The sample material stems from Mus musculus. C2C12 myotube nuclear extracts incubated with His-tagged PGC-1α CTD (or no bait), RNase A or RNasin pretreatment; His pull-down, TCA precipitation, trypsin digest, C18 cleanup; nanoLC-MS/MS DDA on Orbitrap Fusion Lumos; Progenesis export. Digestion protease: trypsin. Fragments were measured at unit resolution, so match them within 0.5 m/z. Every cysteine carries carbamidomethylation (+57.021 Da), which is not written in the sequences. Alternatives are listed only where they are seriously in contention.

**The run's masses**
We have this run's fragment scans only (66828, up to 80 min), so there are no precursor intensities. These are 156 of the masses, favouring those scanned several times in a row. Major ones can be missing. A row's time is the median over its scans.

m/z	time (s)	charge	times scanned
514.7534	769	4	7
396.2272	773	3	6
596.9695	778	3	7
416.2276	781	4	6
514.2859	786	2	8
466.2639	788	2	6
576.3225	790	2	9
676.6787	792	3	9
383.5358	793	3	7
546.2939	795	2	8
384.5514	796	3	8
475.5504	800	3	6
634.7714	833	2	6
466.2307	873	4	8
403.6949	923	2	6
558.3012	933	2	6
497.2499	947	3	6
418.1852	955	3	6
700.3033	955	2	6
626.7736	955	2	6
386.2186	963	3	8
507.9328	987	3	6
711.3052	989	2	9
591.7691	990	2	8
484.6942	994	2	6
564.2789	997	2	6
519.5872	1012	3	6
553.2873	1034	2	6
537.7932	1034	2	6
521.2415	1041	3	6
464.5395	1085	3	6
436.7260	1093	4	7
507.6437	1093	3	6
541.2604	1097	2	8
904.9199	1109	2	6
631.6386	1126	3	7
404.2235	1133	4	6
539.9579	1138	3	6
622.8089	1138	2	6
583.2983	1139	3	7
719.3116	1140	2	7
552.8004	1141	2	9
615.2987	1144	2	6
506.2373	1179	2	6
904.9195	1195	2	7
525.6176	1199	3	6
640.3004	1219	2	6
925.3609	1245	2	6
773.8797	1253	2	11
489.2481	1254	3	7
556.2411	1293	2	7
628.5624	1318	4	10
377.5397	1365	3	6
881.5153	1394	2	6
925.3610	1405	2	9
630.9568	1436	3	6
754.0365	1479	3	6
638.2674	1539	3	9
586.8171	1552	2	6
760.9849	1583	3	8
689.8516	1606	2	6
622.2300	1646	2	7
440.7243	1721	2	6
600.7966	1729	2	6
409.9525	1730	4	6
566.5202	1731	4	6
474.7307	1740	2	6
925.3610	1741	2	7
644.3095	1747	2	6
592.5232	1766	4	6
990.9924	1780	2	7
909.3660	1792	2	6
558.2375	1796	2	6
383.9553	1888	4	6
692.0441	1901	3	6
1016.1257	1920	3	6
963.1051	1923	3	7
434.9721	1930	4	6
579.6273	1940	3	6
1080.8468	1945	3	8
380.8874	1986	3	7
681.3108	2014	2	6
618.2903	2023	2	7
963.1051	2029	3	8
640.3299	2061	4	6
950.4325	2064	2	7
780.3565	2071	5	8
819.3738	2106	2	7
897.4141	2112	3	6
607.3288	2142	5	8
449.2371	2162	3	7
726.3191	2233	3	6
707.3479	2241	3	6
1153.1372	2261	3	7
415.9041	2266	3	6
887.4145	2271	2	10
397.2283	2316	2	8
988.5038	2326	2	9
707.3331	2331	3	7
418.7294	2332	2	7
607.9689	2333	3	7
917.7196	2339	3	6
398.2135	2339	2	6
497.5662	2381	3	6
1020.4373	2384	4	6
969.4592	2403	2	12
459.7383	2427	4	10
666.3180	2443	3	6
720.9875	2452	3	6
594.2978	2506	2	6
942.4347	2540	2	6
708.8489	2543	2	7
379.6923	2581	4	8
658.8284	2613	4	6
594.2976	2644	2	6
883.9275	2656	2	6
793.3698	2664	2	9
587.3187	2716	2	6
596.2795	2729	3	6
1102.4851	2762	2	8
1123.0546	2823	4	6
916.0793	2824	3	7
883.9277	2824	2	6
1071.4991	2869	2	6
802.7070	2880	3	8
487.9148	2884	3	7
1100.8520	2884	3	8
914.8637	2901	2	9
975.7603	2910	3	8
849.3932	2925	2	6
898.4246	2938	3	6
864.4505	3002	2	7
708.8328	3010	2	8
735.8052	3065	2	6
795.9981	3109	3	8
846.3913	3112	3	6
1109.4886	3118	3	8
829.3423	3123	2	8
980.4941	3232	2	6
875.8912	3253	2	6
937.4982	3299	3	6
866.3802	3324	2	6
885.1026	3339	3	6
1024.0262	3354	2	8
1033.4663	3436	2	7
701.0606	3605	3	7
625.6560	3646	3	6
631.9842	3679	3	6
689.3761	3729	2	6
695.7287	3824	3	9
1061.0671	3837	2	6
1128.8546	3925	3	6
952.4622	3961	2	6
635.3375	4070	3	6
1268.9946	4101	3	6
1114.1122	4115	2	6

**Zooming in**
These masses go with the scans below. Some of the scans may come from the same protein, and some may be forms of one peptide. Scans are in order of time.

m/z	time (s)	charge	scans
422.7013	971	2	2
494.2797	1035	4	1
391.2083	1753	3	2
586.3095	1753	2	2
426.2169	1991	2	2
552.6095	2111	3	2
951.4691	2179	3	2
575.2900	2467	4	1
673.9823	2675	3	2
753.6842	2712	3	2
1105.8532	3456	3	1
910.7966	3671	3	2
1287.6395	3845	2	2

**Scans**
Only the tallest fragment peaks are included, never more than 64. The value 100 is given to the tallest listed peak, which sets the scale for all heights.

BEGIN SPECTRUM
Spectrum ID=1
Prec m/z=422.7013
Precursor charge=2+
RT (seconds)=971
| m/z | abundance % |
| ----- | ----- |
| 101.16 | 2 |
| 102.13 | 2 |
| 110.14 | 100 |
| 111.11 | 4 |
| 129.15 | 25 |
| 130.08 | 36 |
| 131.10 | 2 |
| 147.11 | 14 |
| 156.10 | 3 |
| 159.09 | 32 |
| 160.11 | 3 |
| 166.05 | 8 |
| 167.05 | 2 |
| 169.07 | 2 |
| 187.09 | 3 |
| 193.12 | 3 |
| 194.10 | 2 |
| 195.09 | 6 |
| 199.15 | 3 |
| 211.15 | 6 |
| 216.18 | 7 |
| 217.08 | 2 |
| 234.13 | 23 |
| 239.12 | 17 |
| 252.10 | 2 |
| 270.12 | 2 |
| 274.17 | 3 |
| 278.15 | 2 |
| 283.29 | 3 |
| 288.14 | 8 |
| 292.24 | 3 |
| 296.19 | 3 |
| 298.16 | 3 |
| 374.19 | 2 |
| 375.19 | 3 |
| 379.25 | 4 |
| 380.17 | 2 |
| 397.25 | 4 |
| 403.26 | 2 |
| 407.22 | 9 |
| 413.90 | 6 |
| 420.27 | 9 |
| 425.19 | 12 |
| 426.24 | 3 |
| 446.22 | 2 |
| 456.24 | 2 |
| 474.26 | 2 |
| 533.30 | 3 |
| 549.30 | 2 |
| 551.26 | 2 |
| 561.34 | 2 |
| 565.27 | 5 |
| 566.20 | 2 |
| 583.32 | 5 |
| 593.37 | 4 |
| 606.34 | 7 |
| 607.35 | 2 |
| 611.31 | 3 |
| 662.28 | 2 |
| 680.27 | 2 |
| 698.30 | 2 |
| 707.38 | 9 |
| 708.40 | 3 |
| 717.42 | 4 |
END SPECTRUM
Assigned peaks:
mz,ion
147.11,y1 +K
234.13,y2 +S
420.27,y3 +W
606.34,y5 +GE
707.38,y6 +T
239.12,b2 +HT
296.19,b3 +G
425.19,b4 +E
611.31,b5 +W
698.30,b6 +S
129.15,y1-H2O
130.08,y1-NH3
216.18,y2-H2O
407.22,b4-H2O
680.27,b6-H2O
211.15,a2
397.25,a4
583.32,a5
159.09,Imm-W
426.24,b4 13C
607.35,y5 13C
708.40,y6 13C
Leading candidate: HTGEWSK
Confidence: firm
Other possibilities: none in contention
Source protein: Collagen alpha-1(III) chain (Col3a1, P08121)

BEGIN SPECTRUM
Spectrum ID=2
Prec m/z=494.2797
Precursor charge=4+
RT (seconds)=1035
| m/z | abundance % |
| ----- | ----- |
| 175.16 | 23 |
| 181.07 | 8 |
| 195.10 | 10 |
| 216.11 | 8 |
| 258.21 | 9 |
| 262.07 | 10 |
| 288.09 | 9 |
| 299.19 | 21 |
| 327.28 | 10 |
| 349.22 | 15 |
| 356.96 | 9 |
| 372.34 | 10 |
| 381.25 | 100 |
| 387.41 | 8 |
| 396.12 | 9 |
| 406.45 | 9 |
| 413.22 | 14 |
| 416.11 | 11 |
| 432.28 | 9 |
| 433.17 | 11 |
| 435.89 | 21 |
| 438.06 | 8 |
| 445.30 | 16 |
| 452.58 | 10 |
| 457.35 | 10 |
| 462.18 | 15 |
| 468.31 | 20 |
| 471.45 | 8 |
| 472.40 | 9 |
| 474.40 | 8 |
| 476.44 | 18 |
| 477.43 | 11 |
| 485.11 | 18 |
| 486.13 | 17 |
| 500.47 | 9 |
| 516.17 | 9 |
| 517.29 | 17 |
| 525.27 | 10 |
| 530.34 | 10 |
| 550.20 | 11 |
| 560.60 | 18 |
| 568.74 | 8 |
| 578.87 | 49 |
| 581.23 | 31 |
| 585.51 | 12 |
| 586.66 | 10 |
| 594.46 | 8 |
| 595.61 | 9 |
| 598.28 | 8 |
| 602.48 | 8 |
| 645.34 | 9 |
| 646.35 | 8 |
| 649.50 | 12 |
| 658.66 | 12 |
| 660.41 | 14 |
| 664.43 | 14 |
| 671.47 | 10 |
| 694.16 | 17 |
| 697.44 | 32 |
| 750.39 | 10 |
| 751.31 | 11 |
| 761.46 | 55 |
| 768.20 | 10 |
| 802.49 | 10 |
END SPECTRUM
Assigned peaks: no assignments
Leading candidate: unassigned

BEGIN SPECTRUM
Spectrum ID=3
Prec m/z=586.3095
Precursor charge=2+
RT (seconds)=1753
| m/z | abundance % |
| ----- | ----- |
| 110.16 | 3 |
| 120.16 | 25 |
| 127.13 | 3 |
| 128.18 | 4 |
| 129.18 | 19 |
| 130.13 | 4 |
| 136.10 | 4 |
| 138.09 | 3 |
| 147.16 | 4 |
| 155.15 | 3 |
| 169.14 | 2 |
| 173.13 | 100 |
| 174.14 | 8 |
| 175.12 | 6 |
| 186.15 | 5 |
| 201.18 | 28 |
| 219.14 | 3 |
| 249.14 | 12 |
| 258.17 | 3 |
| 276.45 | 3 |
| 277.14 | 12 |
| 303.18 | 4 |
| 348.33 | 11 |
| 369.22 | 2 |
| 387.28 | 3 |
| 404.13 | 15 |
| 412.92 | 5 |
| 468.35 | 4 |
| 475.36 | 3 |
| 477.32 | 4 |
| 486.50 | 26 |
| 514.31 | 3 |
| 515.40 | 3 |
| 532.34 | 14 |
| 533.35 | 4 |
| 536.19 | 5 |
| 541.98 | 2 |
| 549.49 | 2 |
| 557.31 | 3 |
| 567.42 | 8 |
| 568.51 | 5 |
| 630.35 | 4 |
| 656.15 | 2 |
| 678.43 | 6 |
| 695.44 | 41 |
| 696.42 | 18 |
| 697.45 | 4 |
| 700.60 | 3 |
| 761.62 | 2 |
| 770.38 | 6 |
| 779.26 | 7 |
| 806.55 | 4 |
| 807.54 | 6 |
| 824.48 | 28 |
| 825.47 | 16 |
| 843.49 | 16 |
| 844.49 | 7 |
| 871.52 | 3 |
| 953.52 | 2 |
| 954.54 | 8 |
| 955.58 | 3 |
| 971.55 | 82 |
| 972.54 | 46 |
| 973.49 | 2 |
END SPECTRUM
Assigned peaks:
mz,ion
147.16,y1 +K
303.18,y2 +R
532.34,y4 +QT
695.44,y5 +Y
824.48,y6 +E
971.55,y7 +F
486.50,y7(2+)
201.18,b2 +TV
348.33,b3 +F
477.32,b4 +E
129.18,y1-H2O
387.28,y3-NH3
514.31,y4-H2O
678.43,y5-NH3
806.55,y6-H2O
807.54,y6-NH3
953.52,y7-H2O
954.54,y7-NH3
173.13,a2
120.16,Imm-F
136.10,Imm-Y
533.35,y4 13C
696.42,y5 13C
825.47,y6 13C
955.58,y7-NH3 13C
972.54,y7 13C
Leading candidate: TVFEYQTRK
Confidence: firm
Other possibilities: none in contention
Source protein: Collagen alpha-1(III) chain (Col3a1, P08121)

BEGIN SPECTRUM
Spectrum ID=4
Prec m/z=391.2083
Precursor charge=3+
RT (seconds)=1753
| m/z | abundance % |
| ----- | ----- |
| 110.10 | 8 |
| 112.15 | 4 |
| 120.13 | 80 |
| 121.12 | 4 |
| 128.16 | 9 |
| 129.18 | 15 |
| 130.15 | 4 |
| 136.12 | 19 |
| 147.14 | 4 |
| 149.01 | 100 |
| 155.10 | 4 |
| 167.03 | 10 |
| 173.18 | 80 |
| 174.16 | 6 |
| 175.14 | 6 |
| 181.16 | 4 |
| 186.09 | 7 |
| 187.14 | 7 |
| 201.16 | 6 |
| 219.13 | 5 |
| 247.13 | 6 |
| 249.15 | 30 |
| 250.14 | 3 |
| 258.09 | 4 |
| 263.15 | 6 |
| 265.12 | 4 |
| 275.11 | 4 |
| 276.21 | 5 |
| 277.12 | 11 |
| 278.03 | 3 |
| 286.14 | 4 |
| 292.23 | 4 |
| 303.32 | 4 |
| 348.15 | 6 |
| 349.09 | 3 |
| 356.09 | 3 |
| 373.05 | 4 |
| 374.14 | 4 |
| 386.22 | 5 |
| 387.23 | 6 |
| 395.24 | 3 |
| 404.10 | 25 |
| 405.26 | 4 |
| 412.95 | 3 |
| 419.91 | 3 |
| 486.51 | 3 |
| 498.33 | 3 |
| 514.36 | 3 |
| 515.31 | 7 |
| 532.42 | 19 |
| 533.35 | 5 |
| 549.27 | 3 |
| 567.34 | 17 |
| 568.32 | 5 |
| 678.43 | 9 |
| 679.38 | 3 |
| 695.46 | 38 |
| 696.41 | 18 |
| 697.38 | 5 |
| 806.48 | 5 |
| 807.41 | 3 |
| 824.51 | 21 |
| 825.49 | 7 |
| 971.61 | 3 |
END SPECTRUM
The same neutral mass as scan 3, in a different charge state and at about the same time. Recurring here: that scan's b2, y1, y2, y4, y5, y6 and y7.
Assigned peaks:
mz,ion
147.14,y1 +K
303.32,y2 +R
532.42,y4 +QT
695.46,y5 +Y
824.51,y6 +E
412.95,y6(2+)
971.61,y7 +F
201.16,b2 +TV
129.18,y1-H2O
514.36,y4-H2O
678.43,y5-NH3
806.48,y6-H2O
173.18,a2
120.13,Imm-F
136.12,Imm-Y
533.35,y4 13C
679.38,y5-NH3 13C
696.41,y5 13C
825.49,y6 13C
Leading candidate: TVFEYQTRK
Confidence: firm
Other possibilities: none in contention
Source protein: Collagen alpha-1(III) chain (Col3a1, P08121)

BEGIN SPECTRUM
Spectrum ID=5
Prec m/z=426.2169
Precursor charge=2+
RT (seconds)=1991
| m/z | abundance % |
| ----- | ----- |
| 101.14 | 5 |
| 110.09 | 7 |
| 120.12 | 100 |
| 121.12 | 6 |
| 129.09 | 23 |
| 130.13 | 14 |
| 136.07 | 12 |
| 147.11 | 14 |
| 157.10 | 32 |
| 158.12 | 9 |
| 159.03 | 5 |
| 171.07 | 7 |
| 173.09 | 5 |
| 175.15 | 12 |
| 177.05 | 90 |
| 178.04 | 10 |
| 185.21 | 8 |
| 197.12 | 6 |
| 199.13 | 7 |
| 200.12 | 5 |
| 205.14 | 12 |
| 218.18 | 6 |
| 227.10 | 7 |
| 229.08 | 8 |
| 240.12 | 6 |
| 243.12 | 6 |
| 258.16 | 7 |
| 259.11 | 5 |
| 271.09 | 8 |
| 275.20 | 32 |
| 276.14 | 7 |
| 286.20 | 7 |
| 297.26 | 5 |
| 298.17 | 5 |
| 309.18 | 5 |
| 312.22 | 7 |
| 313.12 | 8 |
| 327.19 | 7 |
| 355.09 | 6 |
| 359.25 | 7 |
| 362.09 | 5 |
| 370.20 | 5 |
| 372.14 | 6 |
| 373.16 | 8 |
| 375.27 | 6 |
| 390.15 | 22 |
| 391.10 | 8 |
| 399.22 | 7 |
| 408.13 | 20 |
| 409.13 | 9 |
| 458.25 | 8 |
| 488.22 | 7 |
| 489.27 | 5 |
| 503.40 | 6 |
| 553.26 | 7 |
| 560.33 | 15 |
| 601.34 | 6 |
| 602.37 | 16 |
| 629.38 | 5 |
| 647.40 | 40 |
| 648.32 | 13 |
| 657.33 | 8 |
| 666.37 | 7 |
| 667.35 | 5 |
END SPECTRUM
Assigned peaks:
mz,ion
147.11,y1 +K
218.18,y2 +A
275.20,y3 +G
390.15,y4 +D
503.40,y5 +L
560.33,y6 +G
647.40,y7 +S
205.14,b2 +GF
129.09,y1-H2O
258.16,y3-NH3
373.16,y4-NH3
629.38,y7-H2O
177.05,a2
120.12,Imm-F
391.10,y4 13C
648.32,y7 13C
Leading candidate: GFSGLDGAK
Confidence: firm
Other possibilities: none in contention
Source protein: Collagen alpha-1(I) chain (Col1a1, P11087)

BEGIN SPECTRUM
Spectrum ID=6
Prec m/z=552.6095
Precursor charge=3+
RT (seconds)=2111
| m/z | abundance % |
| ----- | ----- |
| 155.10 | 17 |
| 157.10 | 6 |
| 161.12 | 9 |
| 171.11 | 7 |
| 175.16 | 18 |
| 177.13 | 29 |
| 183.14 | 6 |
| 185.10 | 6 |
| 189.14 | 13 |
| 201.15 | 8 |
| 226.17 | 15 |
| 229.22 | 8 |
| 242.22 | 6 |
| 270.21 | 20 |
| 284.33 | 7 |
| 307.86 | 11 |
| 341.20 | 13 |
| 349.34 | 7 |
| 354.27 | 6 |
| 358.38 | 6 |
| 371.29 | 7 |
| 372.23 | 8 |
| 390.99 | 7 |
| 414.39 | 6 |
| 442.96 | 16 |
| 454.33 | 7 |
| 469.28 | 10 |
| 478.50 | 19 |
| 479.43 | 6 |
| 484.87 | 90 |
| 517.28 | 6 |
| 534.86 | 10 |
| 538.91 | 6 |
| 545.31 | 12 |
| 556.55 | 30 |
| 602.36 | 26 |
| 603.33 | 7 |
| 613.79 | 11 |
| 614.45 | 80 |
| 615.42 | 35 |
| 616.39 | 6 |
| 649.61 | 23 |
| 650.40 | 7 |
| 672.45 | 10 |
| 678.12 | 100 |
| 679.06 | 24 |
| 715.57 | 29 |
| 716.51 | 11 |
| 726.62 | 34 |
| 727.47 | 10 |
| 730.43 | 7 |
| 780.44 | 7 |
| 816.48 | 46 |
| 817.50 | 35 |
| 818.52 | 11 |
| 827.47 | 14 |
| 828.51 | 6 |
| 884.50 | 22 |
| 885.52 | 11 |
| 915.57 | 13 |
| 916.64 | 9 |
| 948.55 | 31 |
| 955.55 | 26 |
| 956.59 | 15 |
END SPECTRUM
Assigned peaks:
mz,ion
175.16,y1 +R
602.36,y6
730.43,y7 +K
827.47,y8 +P
414.39,y8(2+)
884.50,y9 +G
442.96,y9(2+)
955.55,y10 +A
478.50,y10(2+)
613.79,y13(2+) +DGV
649.61,y14(2+) +A
678.12,y15(2+) +G
726.62,y16(2+) +P
484.87,y16(3+)
157.10,y1-H2O
469.28,y10-H2O(2+)
341.20,b4-H2O
177.13,a2
517.28,a6
545.31,y5 or b6
556.55,y12(2+) or b13(2+)
603.33,y6 13C
828.51,y8 13C
885.52,y9 13C
956.59,y10 13C
Leading candidate: GFPGADGVAGPKGPSGER
Confidence: firm
Other possibilities: none in contention
Source protein: Collagen alpha-1(I) chain (Col1a1, P11087)

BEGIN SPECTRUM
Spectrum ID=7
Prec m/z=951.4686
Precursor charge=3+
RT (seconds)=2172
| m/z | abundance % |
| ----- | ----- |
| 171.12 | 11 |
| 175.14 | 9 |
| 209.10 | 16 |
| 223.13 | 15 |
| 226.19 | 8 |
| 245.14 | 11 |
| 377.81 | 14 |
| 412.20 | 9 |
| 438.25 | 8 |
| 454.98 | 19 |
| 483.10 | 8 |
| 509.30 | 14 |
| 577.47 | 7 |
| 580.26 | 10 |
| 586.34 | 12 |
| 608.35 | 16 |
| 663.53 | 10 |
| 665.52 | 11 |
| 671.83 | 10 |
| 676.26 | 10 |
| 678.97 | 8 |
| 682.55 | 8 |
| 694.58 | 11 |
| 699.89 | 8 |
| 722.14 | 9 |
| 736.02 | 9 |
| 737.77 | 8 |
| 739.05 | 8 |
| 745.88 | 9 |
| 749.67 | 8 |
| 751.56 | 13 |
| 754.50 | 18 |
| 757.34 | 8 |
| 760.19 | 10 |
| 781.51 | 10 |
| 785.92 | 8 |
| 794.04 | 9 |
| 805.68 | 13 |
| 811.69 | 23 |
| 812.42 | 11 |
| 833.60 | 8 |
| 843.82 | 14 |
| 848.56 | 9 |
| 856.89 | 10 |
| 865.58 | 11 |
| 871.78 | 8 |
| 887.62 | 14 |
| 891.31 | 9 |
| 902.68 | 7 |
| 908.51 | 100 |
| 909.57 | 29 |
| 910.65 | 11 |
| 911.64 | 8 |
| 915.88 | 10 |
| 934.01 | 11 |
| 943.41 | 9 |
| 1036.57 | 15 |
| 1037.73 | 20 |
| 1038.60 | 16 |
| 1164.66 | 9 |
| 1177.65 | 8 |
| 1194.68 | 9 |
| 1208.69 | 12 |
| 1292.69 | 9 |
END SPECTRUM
Assigned peaks:
mz,ion
175.14,y1 +R
586.34,y6
754.50,y8 +PA
377.81,y8(2+)
908.51,y10 +PG
454.98,y10(2+)
1036.57,y12 +GA
1164.66,y13 +Q
1292.69,y15 +GA
682.55,y16(2+) +A
171.12,b2 +GL
438.25,b5 +P[+15.9949]GP
608.35,b7 +P[+15.9949]G
909.57,y10 13C
Leading candidate: GLP[+15.9949]GPP[+15.9949]GAVGPAGKDGEAGAQGAPGPAGPAGER
Confidence: speculative
Other possibilities: none in contention
Source protein: Collagen alpha-1(I) chain (Col1a1, P11087), if the peptide is right

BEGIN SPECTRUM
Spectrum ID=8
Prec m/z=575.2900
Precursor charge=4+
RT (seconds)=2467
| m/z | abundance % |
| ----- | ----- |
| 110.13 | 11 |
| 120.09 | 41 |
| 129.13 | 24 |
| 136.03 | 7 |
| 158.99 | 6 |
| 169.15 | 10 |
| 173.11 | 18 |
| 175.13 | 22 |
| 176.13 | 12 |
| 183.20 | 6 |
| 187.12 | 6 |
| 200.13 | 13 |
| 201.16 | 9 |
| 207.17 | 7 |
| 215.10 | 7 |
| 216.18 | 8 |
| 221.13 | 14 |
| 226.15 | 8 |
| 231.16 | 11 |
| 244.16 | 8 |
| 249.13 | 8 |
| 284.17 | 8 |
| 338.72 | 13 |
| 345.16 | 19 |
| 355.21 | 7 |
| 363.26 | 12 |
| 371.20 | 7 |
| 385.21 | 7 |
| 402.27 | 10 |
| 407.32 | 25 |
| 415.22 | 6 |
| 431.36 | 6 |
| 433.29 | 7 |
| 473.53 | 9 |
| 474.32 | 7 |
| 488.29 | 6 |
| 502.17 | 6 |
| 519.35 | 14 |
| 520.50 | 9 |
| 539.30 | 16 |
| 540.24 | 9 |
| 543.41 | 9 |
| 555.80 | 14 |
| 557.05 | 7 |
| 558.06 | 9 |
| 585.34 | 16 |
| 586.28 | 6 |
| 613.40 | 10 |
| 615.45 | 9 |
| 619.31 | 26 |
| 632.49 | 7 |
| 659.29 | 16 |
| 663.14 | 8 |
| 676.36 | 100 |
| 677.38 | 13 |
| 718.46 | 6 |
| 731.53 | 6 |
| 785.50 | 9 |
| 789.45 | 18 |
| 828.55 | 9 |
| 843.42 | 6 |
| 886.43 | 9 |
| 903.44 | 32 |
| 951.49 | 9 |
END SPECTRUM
Assigned peaks:
mz,ion
175.13,y1 +R
402.27,y3 +QV
539.30,y4 +H
676.36,y5 +H
338.72,y5(2+)
613.40,y10(2+)
519.35,b4
431.36,b8(2+)
385.21,y3-NH3
502.17,b4-NH3
843.42,b8-H2O
207.17,a2
363.26,a3
555.80,y9(2+) or y15-H2O(3+)
110.13,Imm-H
120.09,Imm-F
677.38,y5 13C
Leading candidate: SFRQPGTSLVDADTFHHQVR
Confidence: firm
Other possibilities: none in contention
Source protein: Emerin (Emd, O08579)

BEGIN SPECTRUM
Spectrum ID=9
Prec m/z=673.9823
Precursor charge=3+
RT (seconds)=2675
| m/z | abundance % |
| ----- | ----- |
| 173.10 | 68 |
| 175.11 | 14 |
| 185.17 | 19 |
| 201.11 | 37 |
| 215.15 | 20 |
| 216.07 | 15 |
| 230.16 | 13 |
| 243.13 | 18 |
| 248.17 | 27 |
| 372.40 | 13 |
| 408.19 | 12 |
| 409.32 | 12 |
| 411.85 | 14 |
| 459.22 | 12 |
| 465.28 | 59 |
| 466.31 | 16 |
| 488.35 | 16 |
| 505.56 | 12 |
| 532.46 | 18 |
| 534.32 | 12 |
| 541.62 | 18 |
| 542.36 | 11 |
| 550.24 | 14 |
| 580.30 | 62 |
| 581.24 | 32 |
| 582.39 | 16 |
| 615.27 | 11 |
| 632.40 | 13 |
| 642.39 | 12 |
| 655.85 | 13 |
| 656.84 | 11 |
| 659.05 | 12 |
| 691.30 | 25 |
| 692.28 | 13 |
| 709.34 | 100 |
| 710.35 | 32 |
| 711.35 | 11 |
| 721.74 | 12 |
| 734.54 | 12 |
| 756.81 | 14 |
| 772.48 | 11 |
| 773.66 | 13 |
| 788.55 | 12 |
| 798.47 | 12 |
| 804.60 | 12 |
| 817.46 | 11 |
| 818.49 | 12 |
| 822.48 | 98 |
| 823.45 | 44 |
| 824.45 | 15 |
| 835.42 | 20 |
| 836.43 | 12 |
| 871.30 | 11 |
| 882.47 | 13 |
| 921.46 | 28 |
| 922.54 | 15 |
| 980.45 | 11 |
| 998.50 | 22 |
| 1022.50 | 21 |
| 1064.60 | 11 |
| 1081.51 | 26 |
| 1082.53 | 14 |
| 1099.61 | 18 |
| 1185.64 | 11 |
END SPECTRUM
Assigned peaks:
mz,ion
248.17,y2 +TK
408.19,y3 +C
465.28,y4 +G
580.30,y5 +D
709.34,y6 +E
822.48,y7 +L
411.85,y7(2+)
921.46,y8 +V
1022.50,y9 +T
1185.64,y10 +Y
201.11,b2 +AE
459.22,b5 +GNS
835.42,b8 +KFT
998.50,b9 +Y
1099.61,b10 +T
691.30,y6-H2O
817.46,b8-H2O
980.45,b9-H2O
1081.51,b10-H2O
173.10,a2
230.16,a3 or y2-H2O
466.31,y4 13C
710.35,y6 13C
823.45,y7 13C
836.43,b8 13C
922.54,y8 13C
1082.53,b10-H2O 13C
Leading candidate: AEGNSKFTYTVLEDGCTK
Confidence: firm
Other possibilities: none in contention
Source protein: Collagen alpha-1(III) chain (Col3a1, P08121)

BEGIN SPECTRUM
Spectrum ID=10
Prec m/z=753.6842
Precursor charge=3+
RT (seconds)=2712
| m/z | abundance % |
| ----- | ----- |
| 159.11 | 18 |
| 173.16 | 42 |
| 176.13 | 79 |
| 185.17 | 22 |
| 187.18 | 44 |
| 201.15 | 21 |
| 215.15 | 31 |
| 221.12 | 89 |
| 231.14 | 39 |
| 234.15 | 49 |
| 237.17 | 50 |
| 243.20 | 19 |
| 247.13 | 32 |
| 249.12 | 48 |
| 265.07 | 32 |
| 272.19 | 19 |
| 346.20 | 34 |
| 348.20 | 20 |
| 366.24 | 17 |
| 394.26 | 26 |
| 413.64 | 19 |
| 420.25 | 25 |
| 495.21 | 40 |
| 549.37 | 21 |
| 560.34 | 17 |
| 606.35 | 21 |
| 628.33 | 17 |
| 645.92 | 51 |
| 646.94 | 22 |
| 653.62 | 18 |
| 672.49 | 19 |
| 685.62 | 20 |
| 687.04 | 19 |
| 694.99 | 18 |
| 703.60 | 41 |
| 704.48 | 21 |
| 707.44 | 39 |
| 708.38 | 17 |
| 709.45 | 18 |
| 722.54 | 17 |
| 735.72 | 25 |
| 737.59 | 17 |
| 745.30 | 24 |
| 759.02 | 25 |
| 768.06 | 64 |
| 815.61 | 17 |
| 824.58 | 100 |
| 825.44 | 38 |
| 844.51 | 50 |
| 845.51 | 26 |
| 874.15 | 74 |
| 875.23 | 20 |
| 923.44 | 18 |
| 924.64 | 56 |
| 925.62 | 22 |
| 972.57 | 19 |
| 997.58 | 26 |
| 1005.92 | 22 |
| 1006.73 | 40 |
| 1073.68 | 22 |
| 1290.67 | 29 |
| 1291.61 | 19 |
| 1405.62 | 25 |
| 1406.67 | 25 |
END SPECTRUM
Compared with scan 1, the neutral mass is about 1414.64 Da heavier. Shared peaks include that scan's y2, y3, y5 and y6.
Assigned peaks:
mz,ion
234.15,y2 +SK
420.25,y3 +W
549.37,y4 +E
606.35,y5 +G
707.44,y6 +T
844.51,y7 +H
972.57,y8 +K
1073.68,y9 +T
1290.67,y11 +GC
645.92,y11(2+)
1405.62,y12 +D
703.60,y12(2+)
768.06,y13(2+) +E
824.58,y14(2+) +L
874.15,y15(2+) +V
924.64,y16(2+) +T
1005.92,y17(2+) +Y
249.12,b2 +FT
759.02,y13-H2O(2+)
815.61,y14-H2O(2+)
231.14,b2-H2O
394.26,b3-H2O
495.21,b4-H2O
221.12,a2
159.11,Imm-W
845.51,y7 13C
1291.61,y11 13C
1406.67,y12 13C
Leading candidate: FTYTVLEDGCTKHTGEWSK
Confidence: firm
Other possibilities: none in contention
Source protein: Collagen alpha-1(III) chain (Col3a1, P08121)

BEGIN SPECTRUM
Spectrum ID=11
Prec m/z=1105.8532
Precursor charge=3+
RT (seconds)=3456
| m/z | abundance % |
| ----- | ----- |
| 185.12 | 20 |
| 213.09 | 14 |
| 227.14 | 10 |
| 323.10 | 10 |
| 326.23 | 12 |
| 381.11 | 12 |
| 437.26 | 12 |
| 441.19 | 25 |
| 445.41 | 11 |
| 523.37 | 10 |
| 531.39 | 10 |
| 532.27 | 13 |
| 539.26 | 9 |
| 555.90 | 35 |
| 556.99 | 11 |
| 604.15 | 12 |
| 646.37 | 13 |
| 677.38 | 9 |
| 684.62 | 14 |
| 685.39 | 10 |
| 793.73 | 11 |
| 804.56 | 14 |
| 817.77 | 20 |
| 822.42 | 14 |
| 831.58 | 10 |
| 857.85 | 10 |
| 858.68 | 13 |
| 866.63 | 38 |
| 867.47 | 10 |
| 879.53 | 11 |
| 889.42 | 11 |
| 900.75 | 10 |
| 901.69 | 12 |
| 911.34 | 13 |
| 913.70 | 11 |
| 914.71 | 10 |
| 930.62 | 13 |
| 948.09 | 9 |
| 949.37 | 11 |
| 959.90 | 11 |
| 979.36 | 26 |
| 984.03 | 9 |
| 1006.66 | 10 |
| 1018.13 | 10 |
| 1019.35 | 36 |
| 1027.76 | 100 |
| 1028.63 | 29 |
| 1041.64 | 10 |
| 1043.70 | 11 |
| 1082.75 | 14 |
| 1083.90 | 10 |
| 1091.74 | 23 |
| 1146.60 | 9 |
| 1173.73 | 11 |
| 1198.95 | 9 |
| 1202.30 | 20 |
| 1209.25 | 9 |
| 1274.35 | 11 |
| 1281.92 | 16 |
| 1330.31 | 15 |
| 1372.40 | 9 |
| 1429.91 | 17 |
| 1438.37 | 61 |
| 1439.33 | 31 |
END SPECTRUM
Assigned peaks:
mz,ion
555.90,y10(2+)
684.62,y13(2+) +GSI
866.63,y17(2+)
930.62,y19(2+) +GA
979.36,y20(2+) +P
1027.76,y21(2+) +P
1091.74,y22(2+) +Q
1281.92,y25(2+) +CGY
1438.37,y28(2+) +PSE
213.09,b2 +DP
326.23,b3 +L
441.19,b4 +D
185.12,a2
Leading candidate: DPLDPSECGYQPPGAPPGLGSIPSPSCGPRPR
Confidence: good
Other possibilities: none in contention
Source protein: Ribonuclease P protein subunit p25-like protein (Rpp25l, Q99JH1)

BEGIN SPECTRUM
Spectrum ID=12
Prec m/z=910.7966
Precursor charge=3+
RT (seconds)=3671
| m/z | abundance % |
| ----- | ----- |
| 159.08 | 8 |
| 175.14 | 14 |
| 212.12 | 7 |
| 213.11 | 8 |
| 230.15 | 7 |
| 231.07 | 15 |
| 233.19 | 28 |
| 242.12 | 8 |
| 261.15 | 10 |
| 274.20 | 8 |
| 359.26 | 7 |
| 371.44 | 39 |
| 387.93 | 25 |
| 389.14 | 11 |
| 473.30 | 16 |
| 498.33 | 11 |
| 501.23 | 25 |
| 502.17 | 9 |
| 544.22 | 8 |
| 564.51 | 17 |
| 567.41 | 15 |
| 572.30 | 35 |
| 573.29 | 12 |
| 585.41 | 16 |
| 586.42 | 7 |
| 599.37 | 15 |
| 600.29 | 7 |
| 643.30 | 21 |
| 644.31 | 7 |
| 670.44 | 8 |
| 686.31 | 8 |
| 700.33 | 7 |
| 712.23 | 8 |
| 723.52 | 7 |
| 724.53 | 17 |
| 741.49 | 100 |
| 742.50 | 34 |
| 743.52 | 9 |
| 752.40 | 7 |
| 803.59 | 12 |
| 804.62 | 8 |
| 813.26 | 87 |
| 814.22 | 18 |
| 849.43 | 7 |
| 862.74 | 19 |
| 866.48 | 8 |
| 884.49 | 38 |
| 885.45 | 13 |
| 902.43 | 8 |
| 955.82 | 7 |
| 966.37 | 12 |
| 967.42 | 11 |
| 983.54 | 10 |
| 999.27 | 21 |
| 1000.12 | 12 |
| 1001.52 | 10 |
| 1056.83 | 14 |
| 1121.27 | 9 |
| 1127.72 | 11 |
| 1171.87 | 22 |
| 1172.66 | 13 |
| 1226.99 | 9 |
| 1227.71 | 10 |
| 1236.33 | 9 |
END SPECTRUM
Assigned peaks:
mz,ion
175.14,y1 +R
741.49,y6
371.44,y6(2+)
1127.72,y10
564.51,y10(2+)
670.44,y12(2+) +PD
813.26,y15(2+) +PTS
862.74,y16(2+) +V
955.82,y17(2+) +W
999.27,y18(2+) +S
1056.83,y19(2+) +D
1121.27,y20(2+) +E
1171.87,y21(2+) +T
261.15,b2 +FL
723.52,y6-H2O
724.53,y6-NH3
473.30,b4-NH3
233.19,a2
159.08,Imm-W
742.50,y6 13C
Leading candidate: FLQTEDSWVPTSPDTGLDPLTVRR
Confidence: firm
Other possibilities: none in contention
Source protein: Ribonuclease P protein subunit p25-like protein (Rpp25l, Q99JH1)

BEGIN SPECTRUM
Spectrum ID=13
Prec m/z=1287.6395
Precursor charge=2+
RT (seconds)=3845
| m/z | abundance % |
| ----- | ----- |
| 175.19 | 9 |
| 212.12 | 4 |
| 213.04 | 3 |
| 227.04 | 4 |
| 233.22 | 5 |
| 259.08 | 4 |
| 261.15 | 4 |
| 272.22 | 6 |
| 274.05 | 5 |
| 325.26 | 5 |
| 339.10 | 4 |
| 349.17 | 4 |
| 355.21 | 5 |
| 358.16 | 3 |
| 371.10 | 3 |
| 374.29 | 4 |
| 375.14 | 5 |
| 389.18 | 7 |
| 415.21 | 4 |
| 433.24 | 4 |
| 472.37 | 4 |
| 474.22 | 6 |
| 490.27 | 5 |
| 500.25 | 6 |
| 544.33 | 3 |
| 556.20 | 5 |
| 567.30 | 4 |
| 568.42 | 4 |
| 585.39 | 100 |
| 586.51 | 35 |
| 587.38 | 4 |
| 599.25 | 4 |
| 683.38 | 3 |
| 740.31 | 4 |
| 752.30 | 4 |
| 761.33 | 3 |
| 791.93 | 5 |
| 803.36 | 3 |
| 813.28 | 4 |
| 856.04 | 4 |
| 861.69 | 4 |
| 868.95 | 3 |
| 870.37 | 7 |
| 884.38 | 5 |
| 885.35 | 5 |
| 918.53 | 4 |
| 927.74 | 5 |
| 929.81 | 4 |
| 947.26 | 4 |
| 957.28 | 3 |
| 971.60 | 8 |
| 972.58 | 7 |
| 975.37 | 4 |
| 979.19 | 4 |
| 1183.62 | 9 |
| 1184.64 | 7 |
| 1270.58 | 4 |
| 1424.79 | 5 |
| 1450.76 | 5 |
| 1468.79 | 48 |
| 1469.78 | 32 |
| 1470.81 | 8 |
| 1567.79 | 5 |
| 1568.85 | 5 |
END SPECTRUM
Relative to scan 12, this peptide measures about 156.10 Da lighter. Shared peaks include that scan's b2 and y1. Moved by the same mass: scan 12's y6 to 585.39 (y5 here), y10 to 971.60 (y9 here).
Assigned peaks:
mz,ion
175.19,y1 +R
274.05,y2 +V
375.14,y3 +T
585.39,y5 +PL
870.37,y8 +GLD
971.60,y9 +T
1183.62,y11 +PD
1270.58,y12 +S
1468.79,y14 +PT
1567.79,y15 +V
261.15,b2 +FL
389.18,b3 +Q
490.27,b4 +T
358.16,y3-NH3
567.30,y5-H2O
683.38,y6-NH3
1450.76,y14-H2O
472.37,b4-H2O
803.36,b7-H2O
233.22,a2
586.51,y5 13C
1184.64,y11 13C
1469.78,y14 13C
1568.85,y15 13C
Leading candidate: FLQTEDSWVPTSPDTGLDPLTVR
Confidence: firm
Other possibilities: none in contention
Source protein: Ribonuclease P protein subunit p25-like protein (Rpp25l, Q99JH1)

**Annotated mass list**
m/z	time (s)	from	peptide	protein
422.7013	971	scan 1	HTGEWSK	Col3a1
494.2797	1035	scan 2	not assigned	-
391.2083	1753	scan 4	TVFEYQTRK	Col3a1
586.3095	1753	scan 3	TVFEYQTRK	Col3a1
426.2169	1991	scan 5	GFSGLDGAK	Col1a1
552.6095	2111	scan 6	GFPGADGVAGPKGPSGER	Col1a1
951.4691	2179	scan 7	GLP[+15.9949]GPP[+15.9949]GAVGPAGKDGEAGAQGAPGPAGPAGER (only a guess)	Col1a1, if the peptide is right
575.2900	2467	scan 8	SFRQPGTSLVDADTFHHQVR	Emd
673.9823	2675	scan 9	AEGNSKFTYTVLEDGCTK	Col3a1
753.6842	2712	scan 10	FTYTVLEDGCTKHTGEWSK	Col3a1
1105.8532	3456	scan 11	DPLDPSECGYQPPGAPPGLGSIPSPSCGPRPR	Rpp25l
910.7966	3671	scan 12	FLQTEDSWVPTSPDTGLDPLTVRR	Rpp25l
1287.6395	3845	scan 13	FLQTEDSWVPTSPDTGLDPLTVR	Rpp25l

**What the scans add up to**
- Scans 1, 3, 4, 9 and 10: 4 peptides of Collagen alpha-1(III) chain (Col3a1, P08121). These scans cover residues 1400-1433 of its 1464 residues.
- Scans 5 and 6: 2 peptides of Collagen alpha-1(I) chain (Col1a1, P11087). These scans cover residues 258-266 and 483-500 of its 1453 residues. Scan 7 may belong here too.
- Scans 11, 12 and 13: 3 peptides of Ribonuclease P protein subunit p25-like protein (Rpp25l, Q99JH1). These scans cover residues 89-112 and 124-155 of its 163 residues.